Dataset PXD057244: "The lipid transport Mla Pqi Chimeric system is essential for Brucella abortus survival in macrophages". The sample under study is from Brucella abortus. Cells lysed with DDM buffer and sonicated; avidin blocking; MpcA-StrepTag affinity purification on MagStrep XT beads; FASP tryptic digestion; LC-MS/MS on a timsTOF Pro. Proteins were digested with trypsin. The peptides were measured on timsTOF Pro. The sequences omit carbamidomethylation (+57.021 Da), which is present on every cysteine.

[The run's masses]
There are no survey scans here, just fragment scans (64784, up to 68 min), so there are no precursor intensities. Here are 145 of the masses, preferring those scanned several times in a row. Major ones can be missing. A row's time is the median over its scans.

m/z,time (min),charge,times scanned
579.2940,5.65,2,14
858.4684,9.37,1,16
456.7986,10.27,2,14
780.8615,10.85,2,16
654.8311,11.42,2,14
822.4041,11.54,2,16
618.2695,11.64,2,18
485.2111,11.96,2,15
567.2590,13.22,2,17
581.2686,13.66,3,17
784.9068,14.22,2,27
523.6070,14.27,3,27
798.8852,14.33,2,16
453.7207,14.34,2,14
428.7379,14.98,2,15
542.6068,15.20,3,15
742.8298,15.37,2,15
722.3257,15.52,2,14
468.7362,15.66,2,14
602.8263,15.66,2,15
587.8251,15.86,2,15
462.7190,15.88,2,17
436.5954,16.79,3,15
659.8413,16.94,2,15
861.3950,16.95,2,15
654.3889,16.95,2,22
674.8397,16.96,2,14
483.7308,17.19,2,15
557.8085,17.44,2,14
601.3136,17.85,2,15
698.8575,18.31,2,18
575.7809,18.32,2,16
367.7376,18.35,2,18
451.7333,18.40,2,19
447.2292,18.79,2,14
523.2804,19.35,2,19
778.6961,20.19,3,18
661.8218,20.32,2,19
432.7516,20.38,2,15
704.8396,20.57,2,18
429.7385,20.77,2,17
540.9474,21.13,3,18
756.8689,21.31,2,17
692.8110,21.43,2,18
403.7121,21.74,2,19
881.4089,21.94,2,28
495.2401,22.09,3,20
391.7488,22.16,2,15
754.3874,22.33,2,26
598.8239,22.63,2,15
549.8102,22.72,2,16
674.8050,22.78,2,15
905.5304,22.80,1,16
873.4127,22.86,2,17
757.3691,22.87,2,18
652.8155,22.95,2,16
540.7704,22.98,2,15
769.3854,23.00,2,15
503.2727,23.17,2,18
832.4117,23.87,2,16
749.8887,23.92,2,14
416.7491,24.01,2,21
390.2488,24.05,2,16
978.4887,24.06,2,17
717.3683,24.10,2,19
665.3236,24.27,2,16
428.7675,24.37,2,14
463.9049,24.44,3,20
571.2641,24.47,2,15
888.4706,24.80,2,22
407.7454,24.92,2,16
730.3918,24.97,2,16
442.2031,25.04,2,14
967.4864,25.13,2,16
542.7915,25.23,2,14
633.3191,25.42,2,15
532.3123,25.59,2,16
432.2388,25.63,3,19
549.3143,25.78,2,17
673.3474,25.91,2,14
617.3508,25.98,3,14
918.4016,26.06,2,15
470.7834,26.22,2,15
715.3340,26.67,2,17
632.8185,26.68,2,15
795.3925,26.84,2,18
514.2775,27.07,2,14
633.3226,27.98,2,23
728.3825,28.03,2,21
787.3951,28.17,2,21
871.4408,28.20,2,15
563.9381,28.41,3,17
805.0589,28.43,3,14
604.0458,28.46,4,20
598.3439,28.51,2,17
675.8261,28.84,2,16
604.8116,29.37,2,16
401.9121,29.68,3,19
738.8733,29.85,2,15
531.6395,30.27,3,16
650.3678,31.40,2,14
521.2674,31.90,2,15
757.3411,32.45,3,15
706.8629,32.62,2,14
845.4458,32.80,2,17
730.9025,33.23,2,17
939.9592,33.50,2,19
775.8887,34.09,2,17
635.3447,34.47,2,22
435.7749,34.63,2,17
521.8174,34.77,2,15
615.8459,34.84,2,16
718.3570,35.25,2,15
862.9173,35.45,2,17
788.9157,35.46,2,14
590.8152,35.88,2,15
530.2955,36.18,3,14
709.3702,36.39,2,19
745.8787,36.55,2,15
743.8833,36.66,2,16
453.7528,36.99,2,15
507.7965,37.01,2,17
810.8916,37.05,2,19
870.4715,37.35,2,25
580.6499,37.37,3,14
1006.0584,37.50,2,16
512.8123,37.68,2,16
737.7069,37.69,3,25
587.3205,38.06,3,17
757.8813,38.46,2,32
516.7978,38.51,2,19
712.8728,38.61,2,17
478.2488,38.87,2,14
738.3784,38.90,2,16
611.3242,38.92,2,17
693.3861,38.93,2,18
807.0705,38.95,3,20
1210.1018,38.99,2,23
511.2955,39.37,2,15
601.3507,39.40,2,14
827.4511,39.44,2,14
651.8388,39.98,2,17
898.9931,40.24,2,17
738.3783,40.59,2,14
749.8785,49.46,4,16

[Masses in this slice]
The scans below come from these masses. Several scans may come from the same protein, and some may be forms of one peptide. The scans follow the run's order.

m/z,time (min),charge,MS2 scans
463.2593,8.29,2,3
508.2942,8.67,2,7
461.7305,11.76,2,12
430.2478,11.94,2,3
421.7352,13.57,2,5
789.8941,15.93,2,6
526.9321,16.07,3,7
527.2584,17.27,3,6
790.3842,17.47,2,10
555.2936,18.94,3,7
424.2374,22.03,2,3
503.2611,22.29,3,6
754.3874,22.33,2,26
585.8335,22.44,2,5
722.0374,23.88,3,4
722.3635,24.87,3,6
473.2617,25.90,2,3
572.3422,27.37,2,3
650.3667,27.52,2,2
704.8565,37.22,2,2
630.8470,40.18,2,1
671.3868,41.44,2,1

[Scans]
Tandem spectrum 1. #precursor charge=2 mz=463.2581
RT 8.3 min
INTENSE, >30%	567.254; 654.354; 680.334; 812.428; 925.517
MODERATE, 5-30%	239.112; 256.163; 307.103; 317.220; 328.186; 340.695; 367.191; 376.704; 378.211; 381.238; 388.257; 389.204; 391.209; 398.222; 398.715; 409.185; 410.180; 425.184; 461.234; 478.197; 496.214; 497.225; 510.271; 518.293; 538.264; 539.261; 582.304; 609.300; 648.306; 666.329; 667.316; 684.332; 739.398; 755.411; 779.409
Assignments: 317.220 = y3, 388.257 = y4, 654.354 = y6, 755.411 = y7, 378.211 = y7^2+, 812.428 = y8, 538.264 = b5, 609.300 = b6, 680.334 = b7, 779.409 = b8, 391.209 = b4-H2O, 510.271 = a5, 925.517 = p, 409.185 = HEAA internal
Best hit: IGTHEAAVK, near certain

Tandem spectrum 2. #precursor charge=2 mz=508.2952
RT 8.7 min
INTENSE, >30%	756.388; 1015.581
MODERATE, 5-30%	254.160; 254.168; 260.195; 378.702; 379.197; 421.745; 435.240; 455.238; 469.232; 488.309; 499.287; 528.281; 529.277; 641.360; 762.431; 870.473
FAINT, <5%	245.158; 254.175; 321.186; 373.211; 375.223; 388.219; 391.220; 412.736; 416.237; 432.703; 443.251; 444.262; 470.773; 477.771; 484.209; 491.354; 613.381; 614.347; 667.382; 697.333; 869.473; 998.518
Assignments: 260.195 = y2, 375.223 = y3, 488.309 = y4, 762.431 = y6, 254.160 = b2, 391.220 = b3, 528.281 = b4, 641.360 = b5, 321.186 = b5^2+, 756.388 = b6, 378.702 = b6^2+, 869.473 = b7, 435.240 = b7^2+, 373.211 = b3-H2O, 499.287 = p-H2O^2+, 1015.581 = p
Best hit: RPHHIDLK, near certain

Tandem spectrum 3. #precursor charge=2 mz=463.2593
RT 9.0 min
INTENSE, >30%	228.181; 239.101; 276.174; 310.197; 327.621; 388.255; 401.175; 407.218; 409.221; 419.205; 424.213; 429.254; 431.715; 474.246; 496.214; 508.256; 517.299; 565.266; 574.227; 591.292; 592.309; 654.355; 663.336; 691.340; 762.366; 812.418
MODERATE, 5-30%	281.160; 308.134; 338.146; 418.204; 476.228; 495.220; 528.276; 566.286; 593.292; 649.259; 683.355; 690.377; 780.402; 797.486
The same precursor as scan 1. The peaks in common include scan 1's y4, y6 and y8.
Assignments: 388.255 = y4, 517.299 = y5, 654.355 = y6, 812.418 = y8, 409.221 = b4, 591.292 = b6-H2O
Best hit: IGTHEAAVK, near certain

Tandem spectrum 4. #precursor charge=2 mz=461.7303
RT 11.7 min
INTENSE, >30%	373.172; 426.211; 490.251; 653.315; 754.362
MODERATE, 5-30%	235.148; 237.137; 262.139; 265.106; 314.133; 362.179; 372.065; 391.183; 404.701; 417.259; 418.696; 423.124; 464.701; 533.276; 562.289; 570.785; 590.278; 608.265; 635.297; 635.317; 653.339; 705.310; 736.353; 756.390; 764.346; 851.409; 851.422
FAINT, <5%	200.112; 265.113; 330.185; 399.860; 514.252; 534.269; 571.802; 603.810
Assignments: 262.139 = y2, 391.183 = y3, 490.251 = y4, 653.315 = y5, 754.362 = y6, 851.409 = y7, 426.211 = y7^2+, 373.172 = y3-H2O, 635.297 = y5-H2O, 736.353 = y6-H2O, 590.278 = PTYVE internal, 705.310 = PTYVED internal
Best hit: APTYVEDK, near certain

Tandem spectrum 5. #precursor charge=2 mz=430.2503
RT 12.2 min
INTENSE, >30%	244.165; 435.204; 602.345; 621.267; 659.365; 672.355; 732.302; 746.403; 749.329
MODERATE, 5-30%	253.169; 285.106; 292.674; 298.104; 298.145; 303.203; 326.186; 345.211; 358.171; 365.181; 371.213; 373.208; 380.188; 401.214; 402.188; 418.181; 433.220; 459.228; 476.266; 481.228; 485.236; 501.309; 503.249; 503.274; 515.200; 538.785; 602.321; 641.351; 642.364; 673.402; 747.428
Assignments: 244.165 = y2, 345.211 = y3, 501.309 = y5, 602.345 = y6, 659.365 = y7, 746.403 = y8, 292.674 = y6-H2O^2+, 641.351 = y7-H2O
Best hit: LSGTGVTPK, near certain

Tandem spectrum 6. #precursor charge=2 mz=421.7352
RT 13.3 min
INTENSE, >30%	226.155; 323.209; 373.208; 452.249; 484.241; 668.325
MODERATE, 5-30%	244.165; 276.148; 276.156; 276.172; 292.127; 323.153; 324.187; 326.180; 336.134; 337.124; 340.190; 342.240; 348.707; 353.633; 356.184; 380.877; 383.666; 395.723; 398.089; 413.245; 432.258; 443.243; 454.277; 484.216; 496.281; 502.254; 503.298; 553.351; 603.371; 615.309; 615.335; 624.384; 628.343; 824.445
Assignments: 276.156 = y2, 373.208 = y3, 502.254 = y4, 615.335 = y5, 356.184 = y3-NH3, 484.241 = y4-H2O, 348.707 = y6-H2O^2+, 323.209 = b3-H2O, 324.187 = b3-NH3, 452.249 = b4-H2O, 226.155 = PK internal
Best hit: QVLEPKE, very likely

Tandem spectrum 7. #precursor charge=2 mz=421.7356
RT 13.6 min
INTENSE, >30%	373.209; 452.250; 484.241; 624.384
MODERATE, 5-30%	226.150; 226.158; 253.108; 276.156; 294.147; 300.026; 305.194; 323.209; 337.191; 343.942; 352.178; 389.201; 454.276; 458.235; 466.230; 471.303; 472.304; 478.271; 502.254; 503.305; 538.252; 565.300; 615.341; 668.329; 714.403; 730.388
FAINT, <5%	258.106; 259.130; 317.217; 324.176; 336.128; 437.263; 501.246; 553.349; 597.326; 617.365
The same precursor as scan 6 and at about the same time. The peaks in common include scan 6's y2, y3, y4 and y5.
Assignments: 276.156 = y2, 373.209 = y3, 502.254 = y4, 615.341 = y5, 714.403 = y6, 259.130 = y2-NH3, 484.241 = y4-H2O, 597.326 = y5-H2O, 323.209 = b3-H2O, 452.250 = b4-H2O, 226.158 = PK internal
Best hit: QVLEPKE, near certain

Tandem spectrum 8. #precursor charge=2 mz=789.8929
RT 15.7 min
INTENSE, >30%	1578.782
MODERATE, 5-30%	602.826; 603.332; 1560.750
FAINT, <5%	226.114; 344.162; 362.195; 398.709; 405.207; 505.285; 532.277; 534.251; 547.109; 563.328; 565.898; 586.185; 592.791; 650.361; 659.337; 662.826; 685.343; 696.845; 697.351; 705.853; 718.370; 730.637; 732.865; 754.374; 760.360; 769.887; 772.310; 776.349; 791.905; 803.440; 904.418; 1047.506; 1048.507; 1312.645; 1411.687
Assignments: 803.440 = y7, 1047.506 = y9, 705.853 = y12^2+, 754.374 = y13^2+, 532.277 = b5, 776.349 = b7, 696.845 = y12-H2O^2+, 1578.782 = p, 697.351 = y12-H2O^2+ 13C
Best hit: APTYVEDKNSGELR, very likely

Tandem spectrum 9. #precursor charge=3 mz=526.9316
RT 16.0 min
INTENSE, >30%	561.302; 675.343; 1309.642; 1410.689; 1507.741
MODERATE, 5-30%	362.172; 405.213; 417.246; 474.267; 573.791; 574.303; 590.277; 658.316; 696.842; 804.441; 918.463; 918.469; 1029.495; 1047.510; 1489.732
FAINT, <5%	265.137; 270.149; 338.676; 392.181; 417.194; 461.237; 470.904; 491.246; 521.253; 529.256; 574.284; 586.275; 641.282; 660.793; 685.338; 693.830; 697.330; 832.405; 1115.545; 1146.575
Relative to scan 4, this peptide measures about 656.33 Da heavier. Moved by the same mass: scan 4's y2 to 918.463 (y8 here), y3 to 1047.510 (y9 here), y4 to 1146.575 (y10 here), y5 to 1309.642 (y11 here), y6 to 1410.689 (y12 here).
Assignments: 417.246 = y3, 474.267 = y4, 561.302 = y5, 675.343 = y6, 918.463 = y8, 1047.510 = y9, 1146.575 = y10, 573.791 = y10^2+, 1309.642 = y11, 1410.689 = y12, 470.904 = y12^3+, 1507.741 = y13, 658.316 = y6-NH3, 1029.495 = y9-H2O, 696.842 = y12-H2O^2+, 697.330 = y12-NH3^2+, 1489.732 = y13-H2O, 693.830 = b13-H2O^2+, 521.253 = p-NH3^3+, 362.172 = PTY internal, 392.181 = YVE internal, 461.237 = PTYV internal
Best hit: APTYVEDKNSGELR, near certain

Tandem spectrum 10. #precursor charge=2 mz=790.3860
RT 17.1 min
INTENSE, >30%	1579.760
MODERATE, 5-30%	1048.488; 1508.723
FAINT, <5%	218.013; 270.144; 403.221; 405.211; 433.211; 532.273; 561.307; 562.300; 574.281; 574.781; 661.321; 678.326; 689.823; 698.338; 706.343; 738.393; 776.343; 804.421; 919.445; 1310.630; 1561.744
Compared with scan 9, the neutral mass is about 0.98 Da heavier. The peaks in common include that scan's y5. Shifted by that mass, divided by the ion's charge: scan 9's y8 to 919.445, y9 to 1048.488, y10^2+ to 574.281, y11 to 1310.630, y13 to 1508.723.
Assignments: 561.307 = y5, 804.421 = y7, 919.445 = y8, 1048.488 = y9, 574.281 = y10^2+, 1310.630 = y11, 706.343 = y12^2+, 1508.723 = y13, 270.144 = b3, 433.211 = b4, 532.273 = b5, 661.321 = b6, 776.343 = b7, 405.211 = a4, 1579.760 = p, 574.781 = y10^2+ 13C
Best hit: APTYVEDKN[+0.9840]SGELR, very likely

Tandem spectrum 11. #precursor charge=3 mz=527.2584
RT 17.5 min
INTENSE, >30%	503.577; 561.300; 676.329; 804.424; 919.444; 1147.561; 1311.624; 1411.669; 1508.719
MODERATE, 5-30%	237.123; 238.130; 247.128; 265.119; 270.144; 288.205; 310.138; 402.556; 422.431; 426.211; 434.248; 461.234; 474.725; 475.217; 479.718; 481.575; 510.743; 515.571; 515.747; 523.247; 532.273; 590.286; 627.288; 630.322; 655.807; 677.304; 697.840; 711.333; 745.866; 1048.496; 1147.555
Same neutral mass as scan 10, in a different charge state and at about the same time. Shared peaks include that scan's b3, b5, y5, y7, y8, y9 and y13.
Assignments: 288.205 = y2, 561.300 = y5, 676.329 = y6, 804.424 = y7, 919.444 = y8, 1048.496 = y9, 1147.561 = y10, 655.807 = y11^2+, 1411.669 = y12, 1508.719 = y13, 503.577 = y13^3+, 270.144 = b3, 532.273 = b5, 515.747 = y9-H2O^2+, 745.866 = y13-H2O^2+, 237.123 = TY-CO internal, 265.119 = TY internal, 590.286 = PTYVE internal
Best hit: APTYVEDKN[+0.9840]SGELR, near certain

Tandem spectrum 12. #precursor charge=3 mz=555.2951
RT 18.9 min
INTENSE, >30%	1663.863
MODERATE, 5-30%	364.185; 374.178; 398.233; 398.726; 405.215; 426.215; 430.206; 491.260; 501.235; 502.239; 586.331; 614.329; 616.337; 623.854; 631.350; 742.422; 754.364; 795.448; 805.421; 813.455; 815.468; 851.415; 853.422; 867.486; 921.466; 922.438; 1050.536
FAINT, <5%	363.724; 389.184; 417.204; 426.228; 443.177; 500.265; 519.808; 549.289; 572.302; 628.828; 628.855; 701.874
Against scan 4, the neutral mass is about 741.42 Da heavier. Shared peaks include scan 4's y6, y7 and y7^2+.
Assignments: 754.364 = y6, 851.415 = y7, 426.215 = y7^2+, 922.438 = y8, 1050.536 = y9, 430.206 = b4, 501.235 = b5, 614.329 = b6, 742.422 = b7, 813.455 = b8, 701.874 = b13^2+, 417.204 = y7-H2O^2+, 795.448 = b8-H2O, 398.233 = b8-H2O^2+, 398.726 = b8-NH3^2+, 628.828 = b12-NH3^2+, 586.331 = a6, 549.289 = p-H2O^3+, 1663.863 = p, 364.185 = TYV internal
Best hit: RSADALKAPTYVEDK, near certain

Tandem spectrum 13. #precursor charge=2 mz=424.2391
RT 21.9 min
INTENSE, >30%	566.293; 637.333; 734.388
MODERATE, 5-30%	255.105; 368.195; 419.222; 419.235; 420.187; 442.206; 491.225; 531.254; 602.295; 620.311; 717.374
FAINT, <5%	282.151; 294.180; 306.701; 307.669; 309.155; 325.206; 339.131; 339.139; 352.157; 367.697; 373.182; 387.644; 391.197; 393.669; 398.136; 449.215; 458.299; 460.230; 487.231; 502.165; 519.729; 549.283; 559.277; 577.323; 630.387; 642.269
Assignments: 419.222 = y4, 566.293 = y5, 637.333 = y6, 734.388 = y7, 367.697 = y7^2+, 620.311 = y6-NH3, 420.187 = FGNT internal, 487.231 = PAFGN internal
Best hit: LPAFGNTK, near certain

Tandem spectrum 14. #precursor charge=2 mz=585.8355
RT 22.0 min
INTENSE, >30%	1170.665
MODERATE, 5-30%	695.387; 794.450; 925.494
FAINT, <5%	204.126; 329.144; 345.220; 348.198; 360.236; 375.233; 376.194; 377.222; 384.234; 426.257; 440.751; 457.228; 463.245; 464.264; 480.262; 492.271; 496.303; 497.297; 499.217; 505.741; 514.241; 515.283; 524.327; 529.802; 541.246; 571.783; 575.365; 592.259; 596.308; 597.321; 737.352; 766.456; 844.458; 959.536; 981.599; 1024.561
Assignments: 377.222 = y3, 575.365 = y5, 844.458 = y8, 596.308 = b6, 695.387 = b7, 348.198 = b7^2+, 794.450 = b8, 925.494 = b9, 463.245 = b9^2+, 1024.561 = b10, 492.271 = y9-NH3^2+, 464.264 = b5-NH3, 766.456 = a8, 1170.665 = p
Best hit: AVRPGDVVMVK, near certain

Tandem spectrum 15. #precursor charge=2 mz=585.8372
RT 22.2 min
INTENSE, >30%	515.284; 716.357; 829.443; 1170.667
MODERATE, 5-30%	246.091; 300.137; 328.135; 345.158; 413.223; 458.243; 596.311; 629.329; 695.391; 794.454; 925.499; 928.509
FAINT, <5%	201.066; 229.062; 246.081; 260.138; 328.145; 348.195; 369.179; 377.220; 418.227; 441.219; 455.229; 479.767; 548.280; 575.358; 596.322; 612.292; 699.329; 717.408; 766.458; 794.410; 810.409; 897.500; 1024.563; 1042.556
The same precursor as scan 14 and at about the same time. The peaks in common include scan 14's b6, b7, b7^2+, b8, b9, b10, y3 and y5.
Assignments: 377.220 = y3, 575.358 = y5, 596.311 = b6, 695.391 = b7, 348.195 = b7^2+, 794.454 = b8, 925.499 = b9, 1024.563 = b10, 766.458 = a8, 897.500 = a9, 1170.667 = p
Best hit: AVRPGDVVMVK, very likely

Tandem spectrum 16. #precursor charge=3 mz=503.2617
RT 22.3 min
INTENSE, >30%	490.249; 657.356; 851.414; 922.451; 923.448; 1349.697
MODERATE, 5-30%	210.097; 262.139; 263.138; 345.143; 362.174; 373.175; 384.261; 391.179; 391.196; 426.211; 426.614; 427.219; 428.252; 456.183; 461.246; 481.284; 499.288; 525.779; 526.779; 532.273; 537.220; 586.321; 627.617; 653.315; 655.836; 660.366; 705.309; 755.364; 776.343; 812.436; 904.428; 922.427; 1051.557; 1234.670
Against scan 12, the neutral mass is about 156.10 Da lighter. Shared peaks include that scan's y7, y7^2+ and y8. Moved by the same mass: that scan's b5 to 345.143 (b4 here), b7 to 586.321 (b6 here), b8 to 657.356 (b7 here).
Assignments: 262.139 = y2, 391.179 = y3, 490.249 = y4, 653.315 = y5, 851.414 = y7, 426.211 = y7^2+, 922.451 = y8, 525.779 = y9^2+, 1234.670 = y11, 1349.697 = y12, 345.143 = b4, 586.321 = b6, 657.356 = b7, 373.175 = y3-H2O, 263.138 = YV internal, 362.174 = PTY internal, 384.261 = ALKA internal, 428.252 = DALK internal, 705.309 = PTYVED internal, 923.448 = y8 13C
Best hit: SADALKAPTYVEDK, near certain

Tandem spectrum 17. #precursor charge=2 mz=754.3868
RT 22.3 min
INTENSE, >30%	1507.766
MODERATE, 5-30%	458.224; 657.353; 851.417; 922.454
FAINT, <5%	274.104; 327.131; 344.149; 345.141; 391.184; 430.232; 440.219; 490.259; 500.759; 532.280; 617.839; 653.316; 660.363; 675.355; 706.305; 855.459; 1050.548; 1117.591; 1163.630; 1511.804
The same neutral mass as scan 16, at another charge and at about the same time. The peaks in common include that scan's b4, b7, y3, y5, y7 and y8.
Assignments: 391.184 = y3, 653.316 = y5, 851.417 = y7, 922.454 = y8, 1050.548 = y9, 1163.630 = y10, 617.839 = y11^2+, 675.355 = y12^2+, 274.104 = b3, 345.141 = b4, 458.224 = b5, 657.353 = b7, 855.459 = b9, 1117.591 = b11, 327.131 = b4-H2O, 440.219 = b5-H2O, 500.759 = b10-H2O^2+, 430.232 = a5, 1507.766 = p, 344.149 = VED internal
Best hit: SADALKAPTYVEDK, near certain

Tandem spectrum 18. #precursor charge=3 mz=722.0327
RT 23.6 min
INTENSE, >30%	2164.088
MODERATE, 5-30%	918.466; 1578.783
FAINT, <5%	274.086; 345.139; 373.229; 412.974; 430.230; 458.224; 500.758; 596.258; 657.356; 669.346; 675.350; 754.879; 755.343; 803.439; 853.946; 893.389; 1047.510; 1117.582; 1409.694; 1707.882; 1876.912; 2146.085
Compared with scan 9, the neutral mass is about 585.30 Da heavier. Recurring here: scan 9's y6, y8 and y9.
Assignments: 675.350 = y6, 803.439 = y7, 918.466 = y8, 1047.510 = y9, 1578.783 = y14, 853.946 = y15^2+, 669.346 = y18^3+, 345.139 = b4, 458.224 = b5, 657.356 = b7, 1117.582 = b11, 1876.912 = b18, 500.758 = b10-H2O^2+, 430.230 = a5, 2164.088 = p
Best hit: SADALKAPTYVEDKNSGELR, very likely

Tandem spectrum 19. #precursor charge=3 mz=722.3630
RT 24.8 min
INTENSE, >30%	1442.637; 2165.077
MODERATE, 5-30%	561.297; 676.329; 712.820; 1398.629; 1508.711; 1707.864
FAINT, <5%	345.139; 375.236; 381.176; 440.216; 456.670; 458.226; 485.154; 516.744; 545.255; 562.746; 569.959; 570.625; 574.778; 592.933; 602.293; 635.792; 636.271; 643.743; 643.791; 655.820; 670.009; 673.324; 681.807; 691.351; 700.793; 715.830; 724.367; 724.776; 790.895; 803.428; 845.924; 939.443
Compared with scan 18, the neutral mass is about 0.99 Da heavier. The peaks in common include that scan's b4 and b5. Moved by the same mass: scan 18's y6 to 676.329.
Assignments: 561.297 = y5, 676.329 = y6, 655.820 = y11^2+, 1508.711 = y13, 1707.864 = y15, 345.139 = b4, 458.226 = b5, 939.443 = b18^2+, 845.924 = y15-NH3^2+, 440.216 = b5-H2O, 2165.077 = p
Best hit: SADALKAPTYVEDKN[+0.9840]SGELR, very likely

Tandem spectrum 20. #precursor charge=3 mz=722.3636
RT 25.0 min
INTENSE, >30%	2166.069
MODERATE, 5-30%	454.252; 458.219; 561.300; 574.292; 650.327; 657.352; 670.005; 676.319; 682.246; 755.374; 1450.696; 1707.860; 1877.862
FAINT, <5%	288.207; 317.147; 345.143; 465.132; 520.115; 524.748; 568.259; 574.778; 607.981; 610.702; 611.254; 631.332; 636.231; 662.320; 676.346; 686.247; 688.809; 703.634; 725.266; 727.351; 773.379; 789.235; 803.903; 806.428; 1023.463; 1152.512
The same precursor as scan 19 and at about the same time. The peaks in common include that scan's b4, b5, y5, y6 and y15.
Assignments: 288.207 = y2, 561.300 = y5, 676.319 = y6, 524.748 = y9^2+, 574.292 = y10^2+, 1707.860 = y15, 631.332 = y17^3+, 345.143 = b4, 458.219 = b5, 657.352 = b7, 1877.862 = b18, 317.147 = a4
Best hit: SADALKAPTYVEDKN[+0.9840]SGELR, very likely

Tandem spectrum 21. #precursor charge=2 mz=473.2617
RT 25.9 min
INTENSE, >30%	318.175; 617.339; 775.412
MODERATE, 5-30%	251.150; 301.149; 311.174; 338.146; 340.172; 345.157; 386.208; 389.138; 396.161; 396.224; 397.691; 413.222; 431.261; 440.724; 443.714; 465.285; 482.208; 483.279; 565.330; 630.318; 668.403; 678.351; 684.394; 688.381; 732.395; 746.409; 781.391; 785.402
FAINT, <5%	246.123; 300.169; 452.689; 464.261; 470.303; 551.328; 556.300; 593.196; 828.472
Assignments: 318.175 = y3, 431.261 = y4, 617.339 = y5, 688.381 = y6, 775.412 = y7, 300.169 = y3-H2O, 301.149 = y3-NH3, 311.174 = b4-H2O, 781.391 = b8-H2O, 464.261 = p-H2O^2+, 345.157 = SAW internal
Best hit: AVSAWLGNK, near certain

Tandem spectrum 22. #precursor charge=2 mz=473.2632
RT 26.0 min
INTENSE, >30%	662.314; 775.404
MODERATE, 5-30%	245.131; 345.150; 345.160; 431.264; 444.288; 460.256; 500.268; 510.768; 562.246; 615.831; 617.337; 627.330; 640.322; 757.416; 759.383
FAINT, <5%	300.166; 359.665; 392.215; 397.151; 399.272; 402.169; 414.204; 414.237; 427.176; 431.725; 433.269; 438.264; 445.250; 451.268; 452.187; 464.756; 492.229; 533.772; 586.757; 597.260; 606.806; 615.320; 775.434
Same precursor as scan 21 and at about the same time. Shared peaks include that scan's y4, y5 and y7.
Assignments: 431.264 = y4, 617.337 = y5, 775.404 = y7, 300.166 = y3-H2O, 414.237 = y4-NH3, 464.756 = p-NH3^2+
Best hit: AVSAWLGNK, very likely

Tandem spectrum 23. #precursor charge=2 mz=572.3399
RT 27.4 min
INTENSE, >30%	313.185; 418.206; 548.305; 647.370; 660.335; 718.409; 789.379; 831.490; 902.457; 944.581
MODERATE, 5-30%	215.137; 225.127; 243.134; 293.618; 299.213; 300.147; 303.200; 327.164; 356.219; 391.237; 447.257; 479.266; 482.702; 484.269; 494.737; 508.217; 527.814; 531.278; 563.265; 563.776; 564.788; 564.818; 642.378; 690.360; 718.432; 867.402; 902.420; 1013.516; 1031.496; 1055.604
Assignments: 303.200 = y3, 447.257 = y5, 548.305 = y6, 647.370 = y7, 718.409 = y8, 831.490 = y9, 944.581 = y10, 313.185 = b3, 531.278 = y6-NH3, 1055.604 = y11-NH3, 527.814 = y11-H2O^2+
Best hit: AQIIAVTGSVGK, near certain
Another precursor seems to contribute: IELEEINER/2 at m/z 572.80, with 243.134 = b2, 356.219 = b3, 418.206 = y3, 902.457 = y7, 1031.496 = y8

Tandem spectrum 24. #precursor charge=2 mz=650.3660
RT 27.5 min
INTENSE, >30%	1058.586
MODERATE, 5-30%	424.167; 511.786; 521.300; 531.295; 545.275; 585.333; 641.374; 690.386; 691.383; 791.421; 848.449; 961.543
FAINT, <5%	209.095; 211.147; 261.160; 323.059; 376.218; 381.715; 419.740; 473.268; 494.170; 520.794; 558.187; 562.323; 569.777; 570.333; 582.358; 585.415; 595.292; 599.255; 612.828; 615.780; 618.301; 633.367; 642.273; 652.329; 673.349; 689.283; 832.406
Assignments: 261.160 = y2, 562.323 = y5, 633.367 = y6, 690.386 = y7, 791.421 = y8, 848.449 = y9, 961.543 = y10, 1058.586 = y11, 673.349 = y7-NH3, 520.794 = y11-H2O^2+, 641.374 = p-H2O^2+, 211.147 = LP internal, 521.300 = y11-H2O^2+ 13C
Best hit: AGLPLGTGATTVNK, near certain

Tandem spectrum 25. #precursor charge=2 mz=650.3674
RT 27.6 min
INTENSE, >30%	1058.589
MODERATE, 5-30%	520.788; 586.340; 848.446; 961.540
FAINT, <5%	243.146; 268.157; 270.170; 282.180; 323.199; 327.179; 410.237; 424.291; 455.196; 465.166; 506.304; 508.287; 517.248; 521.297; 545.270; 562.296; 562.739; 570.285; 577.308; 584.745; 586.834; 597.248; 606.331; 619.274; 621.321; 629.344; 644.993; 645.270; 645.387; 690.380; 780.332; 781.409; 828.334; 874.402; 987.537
Same precursor as scan 24 and at about the same time. Recurring here: scan 24's y7, y9, y10 and y11.
Assignments: 690.380 = y7, 848.446 = y9, 961.540 = y10, 1058.589 = y11, 586.340 = y12^2+, 243.146 = y2-H2O, 520.788 = y11-H2O^2+
Best hit: AGLPLGTGATTVNK, very likely

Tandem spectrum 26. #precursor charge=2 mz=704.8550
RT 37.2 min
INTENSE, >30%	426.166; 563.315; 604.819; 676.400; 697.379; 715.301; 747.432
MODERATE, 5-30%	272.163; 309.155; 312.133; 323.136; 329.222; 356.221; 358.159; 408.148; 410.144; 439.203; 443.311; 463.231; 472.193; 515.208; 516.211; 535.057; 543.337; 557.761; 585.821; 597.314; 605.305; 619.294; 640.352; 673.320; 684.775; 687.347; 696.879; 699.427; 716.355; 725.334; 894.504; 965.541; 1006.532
Assignments: 563.315 = y5, 676.400 = y6, 747.432 = y7, 894.504 = y8, 965.541 = y9, 604.819 = y11^2+, 515.208 = b5, 426.166 = b4-H2O, 715.301 = b7-H2O, 272.163 = AIS internal
Best hit: EAQDAFAISSLTR, near certain

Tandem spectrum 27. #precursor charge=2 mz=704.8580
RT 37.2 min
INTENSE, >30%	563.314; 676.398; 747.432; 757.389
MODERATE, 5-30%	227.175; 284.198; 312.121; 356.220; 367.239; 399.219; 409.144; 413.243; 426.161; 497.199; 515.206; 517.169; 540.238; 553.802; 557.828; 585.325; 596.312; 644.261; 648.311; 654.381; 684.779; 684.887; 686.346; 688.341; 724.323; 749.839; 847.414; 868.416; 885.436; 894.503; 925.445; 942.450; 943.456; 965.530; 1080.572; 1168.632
The same precursor as scan 26 and at about the same time. Shared peaks include that scan's b5, y5, y6, y7, y8 and y9.
Assignments: 563.314 = y5, 676.398 = y6, 747.432 = y7, 894.503 = y8, 965.530 = y9, 1080.572 = y10, 515.206 = b5, 596.312 = y11-NH3^2+, 312.121 = b3-NH3, 426.161 = b4-H2O, 497.199 = b5-H2O, 644.261 = b6-H2O
Best hit: EAQDAFAISSLTR, near certain

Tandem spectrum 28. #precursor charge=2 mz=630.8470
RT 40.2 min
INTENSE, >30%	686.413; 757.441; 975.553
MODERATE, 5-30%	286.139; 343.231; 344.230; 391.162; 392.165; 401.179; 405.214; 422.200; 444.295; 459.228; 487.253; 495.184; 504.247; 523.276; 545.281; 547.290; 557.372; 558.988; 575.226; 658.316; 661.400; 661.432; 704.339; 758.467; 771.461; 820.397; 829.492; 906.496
Assignments: 343.231 = y3, 557.372 = y5, 686.413 = y6, 757.441 = y7, 975.553 = y9, 286.139 = b3, 504.247 = b5
Best hit: DGLFAAEITPVK, very likely

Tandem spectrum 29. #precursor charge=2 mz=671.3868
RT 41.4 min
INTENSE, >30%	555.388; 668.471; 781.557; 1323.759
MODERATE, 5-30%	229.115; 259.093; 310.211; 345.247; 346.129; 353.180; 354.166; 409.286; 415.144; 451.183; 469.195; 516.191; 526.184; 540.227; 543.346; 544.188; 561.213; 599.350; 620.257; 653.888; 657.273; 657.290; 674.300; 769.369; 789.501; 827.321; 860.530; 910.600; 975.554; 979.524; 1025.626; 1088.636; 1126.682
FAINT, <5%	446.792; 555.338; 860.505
Assignments: 345.247 = y3, 555.388 = y5, 668.471 = y6, 781.557 = y7, 910.600 = y8, 1025.626 = y9, 1126.682 = y10, 561.213 = b5, 674.300 = b6, 415.144 = b4-NH3, 544.188 = b5-NH3, 657.273 = b6-NH3, 769.369 = b7-H2O, 310.211 = PLV internal
Best hit: QSTDELLPLVVK, near certain

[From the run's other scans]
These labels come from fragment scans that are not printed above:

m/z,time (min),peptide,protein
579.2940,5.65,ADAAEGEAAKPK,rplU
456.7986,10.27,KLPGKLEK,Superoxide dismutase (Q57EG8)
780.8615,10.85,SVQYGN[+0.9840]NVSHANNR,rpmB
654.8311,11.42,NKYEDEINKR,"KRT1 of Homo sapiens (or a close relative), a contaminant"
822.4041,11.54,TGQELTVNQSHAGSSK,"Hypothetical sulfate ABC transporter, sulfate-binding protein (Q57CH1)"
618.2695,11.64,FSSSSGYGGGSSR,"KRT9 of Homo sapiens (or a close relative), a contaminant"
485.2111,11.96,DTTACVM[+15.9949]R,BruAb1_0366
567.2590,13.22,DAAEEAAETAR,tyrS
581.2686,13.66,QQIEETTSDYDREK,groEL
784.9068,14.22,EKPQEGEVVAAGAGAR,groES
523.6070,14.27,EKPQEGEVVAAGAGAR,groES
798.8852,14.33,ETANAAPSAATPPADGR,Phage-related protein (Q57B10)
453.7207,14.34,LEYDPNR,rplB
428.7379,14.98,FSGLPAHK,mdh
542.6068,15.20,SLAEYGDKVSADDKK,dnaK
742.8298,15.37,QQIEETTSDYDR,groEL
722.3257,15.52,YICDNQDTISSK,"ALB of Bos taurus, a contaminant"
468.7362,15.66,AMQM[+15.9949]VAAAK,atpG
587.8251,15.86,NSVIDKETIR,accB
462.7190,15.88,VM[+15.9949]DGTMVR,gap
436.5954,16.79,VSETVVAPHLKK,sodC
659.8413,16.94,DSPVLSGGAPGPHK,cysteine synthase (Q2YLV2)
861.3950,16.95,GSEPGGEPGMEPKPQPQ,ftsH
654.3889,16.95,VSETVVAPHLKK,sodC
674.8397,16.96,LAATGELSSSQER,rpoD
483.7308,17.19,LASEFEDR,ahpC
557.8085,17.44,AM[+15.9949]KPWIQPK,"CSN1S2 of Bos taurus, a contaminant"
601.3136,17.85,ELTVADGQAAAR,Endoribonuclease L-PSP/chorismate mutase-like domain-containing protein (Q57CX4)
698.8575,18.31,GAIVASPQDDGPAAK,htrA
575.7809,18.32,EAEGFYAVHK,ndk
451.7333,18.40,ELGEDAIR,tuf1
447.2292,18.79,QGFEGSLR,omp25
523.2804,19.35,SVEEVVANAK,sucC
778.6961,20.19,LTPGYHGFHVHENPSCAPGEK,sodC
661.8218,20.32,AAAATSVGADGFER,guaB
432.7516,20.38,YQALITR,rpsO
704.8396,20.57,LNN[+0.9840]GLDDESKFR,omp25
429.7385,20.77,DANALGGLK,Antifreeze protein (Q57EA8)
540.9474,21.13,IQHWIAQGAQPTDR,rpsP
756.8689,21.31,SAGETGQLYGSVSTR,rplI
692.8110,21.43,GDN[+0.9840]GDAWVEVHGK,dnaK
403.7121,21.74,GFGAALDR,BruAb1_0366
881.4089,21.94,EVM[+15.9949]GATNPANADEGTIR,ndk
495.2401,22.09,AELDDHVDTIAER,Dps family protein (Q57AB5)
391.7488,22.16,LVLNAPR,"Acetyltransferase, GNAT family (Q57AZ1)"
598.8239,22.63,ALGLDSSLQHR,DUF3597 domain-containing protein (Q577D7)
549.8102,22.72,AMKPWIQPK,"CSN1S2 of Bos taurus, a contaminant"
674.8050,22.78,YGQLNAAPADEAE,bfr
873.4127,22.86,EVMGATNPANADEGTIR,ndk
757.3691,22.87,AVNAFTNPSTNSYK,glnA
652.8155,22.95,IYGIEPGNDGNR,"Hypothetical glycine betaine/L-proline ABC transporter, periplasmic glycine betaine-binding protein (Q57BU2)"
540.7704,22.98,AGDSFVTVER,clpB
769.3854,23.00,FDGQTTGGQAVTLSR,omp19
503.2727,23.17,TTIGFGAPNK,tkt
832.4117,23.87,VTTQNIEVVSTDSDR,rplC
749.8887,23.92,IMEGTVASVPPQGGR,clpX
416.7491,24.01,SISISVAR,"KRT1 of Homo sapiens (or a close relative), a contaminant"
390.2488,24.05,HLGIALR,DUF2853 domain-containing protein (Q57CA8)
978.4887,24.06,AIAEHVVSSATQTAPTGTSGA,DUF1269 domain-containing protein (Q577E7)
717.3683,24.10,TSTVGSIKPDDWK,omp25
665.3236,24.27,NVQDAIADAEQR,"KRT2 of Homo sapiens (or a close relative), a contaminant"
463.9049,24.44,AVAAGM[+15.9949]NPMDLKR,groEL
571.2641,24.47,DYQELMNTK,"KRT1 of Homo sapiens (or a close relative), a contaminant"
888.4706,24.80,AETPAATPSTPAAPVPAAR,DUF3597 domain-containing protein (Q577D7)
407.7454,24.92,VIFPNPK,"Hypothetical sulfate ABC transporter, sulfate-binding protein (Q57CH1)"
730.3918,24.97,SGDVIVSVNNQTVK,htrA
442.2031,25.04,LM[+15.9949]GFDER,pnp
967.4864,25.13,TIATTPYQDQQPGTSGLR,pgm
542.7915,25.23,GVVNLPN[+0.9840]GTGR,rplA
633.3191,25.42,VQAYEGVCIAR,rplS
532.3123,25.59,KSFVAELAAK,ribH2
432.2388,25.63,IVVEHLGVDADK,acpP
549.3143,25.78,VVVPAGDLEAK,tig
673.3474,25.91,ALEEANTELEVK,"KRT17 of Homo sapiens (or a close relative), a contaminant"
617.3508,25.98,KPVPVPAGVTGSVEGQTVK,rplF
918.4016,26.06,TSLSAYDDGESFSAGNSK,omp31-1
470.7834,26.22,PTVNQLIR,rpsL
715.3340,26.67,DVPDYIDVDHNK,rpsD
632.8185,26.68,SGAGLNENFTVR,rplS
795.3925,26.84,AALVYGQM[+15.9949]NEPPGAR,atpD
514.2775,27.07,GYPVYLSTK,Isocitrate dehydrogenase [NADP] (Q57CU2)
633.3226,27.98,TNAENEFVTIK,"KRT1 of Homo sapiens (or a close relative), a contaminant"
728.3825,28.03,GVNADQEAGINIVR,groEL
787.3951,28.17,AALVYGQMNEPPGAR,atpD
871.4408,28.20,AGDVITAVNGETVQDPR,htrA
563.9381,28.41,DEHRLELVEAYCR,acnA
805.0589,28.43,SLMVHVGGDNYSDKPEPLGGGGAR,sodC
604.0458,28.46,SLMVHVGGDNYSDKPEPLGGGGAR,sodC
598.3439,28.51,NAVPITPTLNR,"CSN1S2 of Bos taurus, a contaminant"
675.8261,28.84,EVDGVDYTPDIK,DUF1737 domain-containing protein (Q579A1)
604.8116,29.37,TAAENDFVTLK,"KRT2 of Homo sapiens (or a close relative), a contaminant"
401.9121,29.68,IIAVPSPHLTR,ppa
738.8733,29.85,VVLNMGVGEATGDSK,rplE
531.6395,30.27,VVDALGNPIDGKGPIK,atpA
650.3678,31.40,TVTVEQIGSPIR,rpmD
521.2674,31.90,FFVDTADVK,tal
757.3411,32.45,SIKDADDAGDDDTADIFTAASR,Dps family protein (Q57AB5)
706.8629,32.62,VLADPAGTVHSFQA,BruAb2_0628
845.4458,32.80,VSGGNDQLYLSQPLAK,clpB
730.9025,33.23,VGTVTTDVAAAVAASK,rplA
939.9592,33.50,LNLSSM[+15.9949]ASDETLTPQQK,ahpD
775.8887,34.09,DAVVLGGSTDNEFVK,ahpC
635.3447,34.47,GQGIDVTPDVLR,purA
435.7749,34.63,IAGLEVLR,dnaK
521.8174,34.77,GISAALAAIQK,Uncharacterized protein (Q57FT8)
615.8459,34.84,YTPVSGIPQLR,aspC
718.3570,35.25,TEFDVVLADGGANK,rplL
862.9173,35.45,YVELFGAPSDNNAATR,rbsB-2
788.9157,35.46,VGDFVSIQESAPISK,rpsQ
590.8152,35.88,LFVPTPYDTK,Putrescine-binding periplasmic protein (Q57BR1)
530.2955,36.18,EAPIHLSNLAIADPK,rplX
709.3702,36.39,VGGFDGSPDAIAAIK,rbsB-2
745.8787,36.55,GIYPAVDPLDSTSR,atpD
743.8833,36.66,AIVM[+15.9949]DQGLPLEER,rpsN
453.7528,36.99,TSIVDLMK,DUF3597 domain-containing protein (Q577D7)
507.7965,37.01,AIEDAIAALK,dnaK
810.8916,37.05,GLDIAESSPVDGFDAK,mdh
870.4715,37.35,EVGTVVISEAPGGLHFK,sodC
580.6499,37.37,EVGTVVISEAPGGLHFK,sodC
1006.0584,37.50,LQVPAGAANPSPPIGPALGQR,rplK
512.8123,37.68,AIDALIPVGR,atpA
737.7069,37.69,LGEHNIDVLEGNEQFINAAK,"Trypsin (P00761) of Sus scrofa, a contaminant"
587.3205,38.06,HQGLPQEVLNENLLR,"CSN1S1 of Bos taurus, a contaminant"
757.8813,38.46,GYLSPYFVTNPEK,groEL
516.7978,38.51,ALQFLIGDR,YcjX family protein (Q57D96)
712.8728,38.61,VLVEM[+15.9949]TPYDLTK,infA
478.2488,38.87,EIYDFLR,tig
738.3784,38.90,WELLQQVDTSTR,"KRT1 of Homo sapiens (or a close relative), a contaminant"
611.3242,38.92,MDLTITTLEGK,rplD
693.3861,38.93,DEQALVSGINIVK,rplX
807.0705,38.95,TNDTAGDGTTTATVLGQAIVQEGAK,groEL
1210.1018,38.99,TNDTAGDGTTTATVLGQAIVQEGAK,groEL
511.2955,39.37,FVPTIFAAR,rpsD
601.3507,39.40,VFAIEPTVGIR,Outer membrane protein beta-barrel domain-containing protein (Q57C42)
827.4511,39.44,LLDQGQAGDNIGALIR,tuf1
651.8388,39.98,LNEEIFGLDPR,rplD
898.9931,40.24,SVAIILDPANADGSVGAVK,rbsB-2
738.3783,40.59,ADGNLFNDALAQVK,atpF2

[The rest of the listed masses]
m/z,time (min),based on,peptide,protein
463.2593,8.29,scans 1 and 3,IGTHEAAVK,murF
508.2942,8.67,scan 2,RPHHIDLK,rpmF
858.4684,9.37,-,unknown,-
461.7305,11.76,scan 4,APTYVEDK,rpmF
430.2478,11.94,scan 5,LSGTGVTPK,Monooxygenase (Q57E03)
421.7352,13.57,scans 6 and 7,QVLEPKE,rpmF
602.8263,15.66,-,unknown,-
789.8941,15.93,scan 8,APTYVEDKNSGELR,rpmF
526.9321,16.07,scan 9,APTYVEDKNSGELR,rpmF
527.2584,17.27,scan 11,APTYVEDKN[+0.9840]SGELR,rpmF
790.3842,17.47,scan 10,APTYVEDKN[+0.9840]SGELR,rpmF
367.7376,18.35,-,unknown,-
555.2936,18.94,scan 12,RSADALKAPTYVEDK,rpmF
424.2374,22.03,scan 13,LPAFGNTK,murF
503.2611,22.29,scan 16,SADALKAPTYVEDK,rpmF
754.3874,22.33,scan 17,SADALKAPTYVEDK,rpmF
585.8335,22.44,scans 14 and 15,AVRPGDVVMVK,murF
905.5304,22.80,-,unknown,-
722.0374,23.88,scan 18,SADALKAPTYVEDKNSGELR,rpmF
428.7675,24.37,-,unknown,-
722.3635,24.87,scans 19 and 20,SADALKAPTYVEDKN[+0.9840]SGELR,rpmF
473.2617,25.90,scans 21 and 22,AVSAWLGNK,Monooxygenase (Q57E03)
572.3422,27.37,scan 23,AQIIAVTGSVGK,murF
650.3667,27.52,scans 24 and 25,AGLPLGTGATTVNK,phbA-2
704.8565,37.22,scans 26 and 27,EAQDAFAISSLTR,phbA-2
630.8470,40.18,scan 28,DGLFAAEITPVK,phbA-2
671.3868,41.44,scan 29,QSTDELLPLVVK,murF
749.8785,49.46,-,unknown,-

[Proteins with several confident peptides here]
- Scans 1, 3, 13, 14, 15, 23 and 29: 5 peptides of UDP-N-acetylmuramoyl-tripeptide--D-alanyl-D-alanine ligase (murF, Q57C74). These scans cover residues 80-87, 113-124, 281-289 and 434-456 of its 481 residues.
- Scans 2, 4, 6, 7, 8, 9, 10, 11, 12, 16, 17, 18, 19 and 20: 7 peptides of Large ribosomal subunit protein bL32 (rpmF, Q57BA8). These scans cover residues 17-45 and 53-59 of its 59 residues.
- Scans 5, 21 and 22: 2 peptides of Monooxygenase (BruAb1_0763, Q57E03). These scans cover residues 64-72 and 209-217 of its 401 residues.
- Scans 24, 25, 26, 27 and 28: 3 peptides of Beta-ketothiolase (phbA-2, Q577L1). These scans cover residues 76-89, 177-189 and 196-207 of its 399 residues.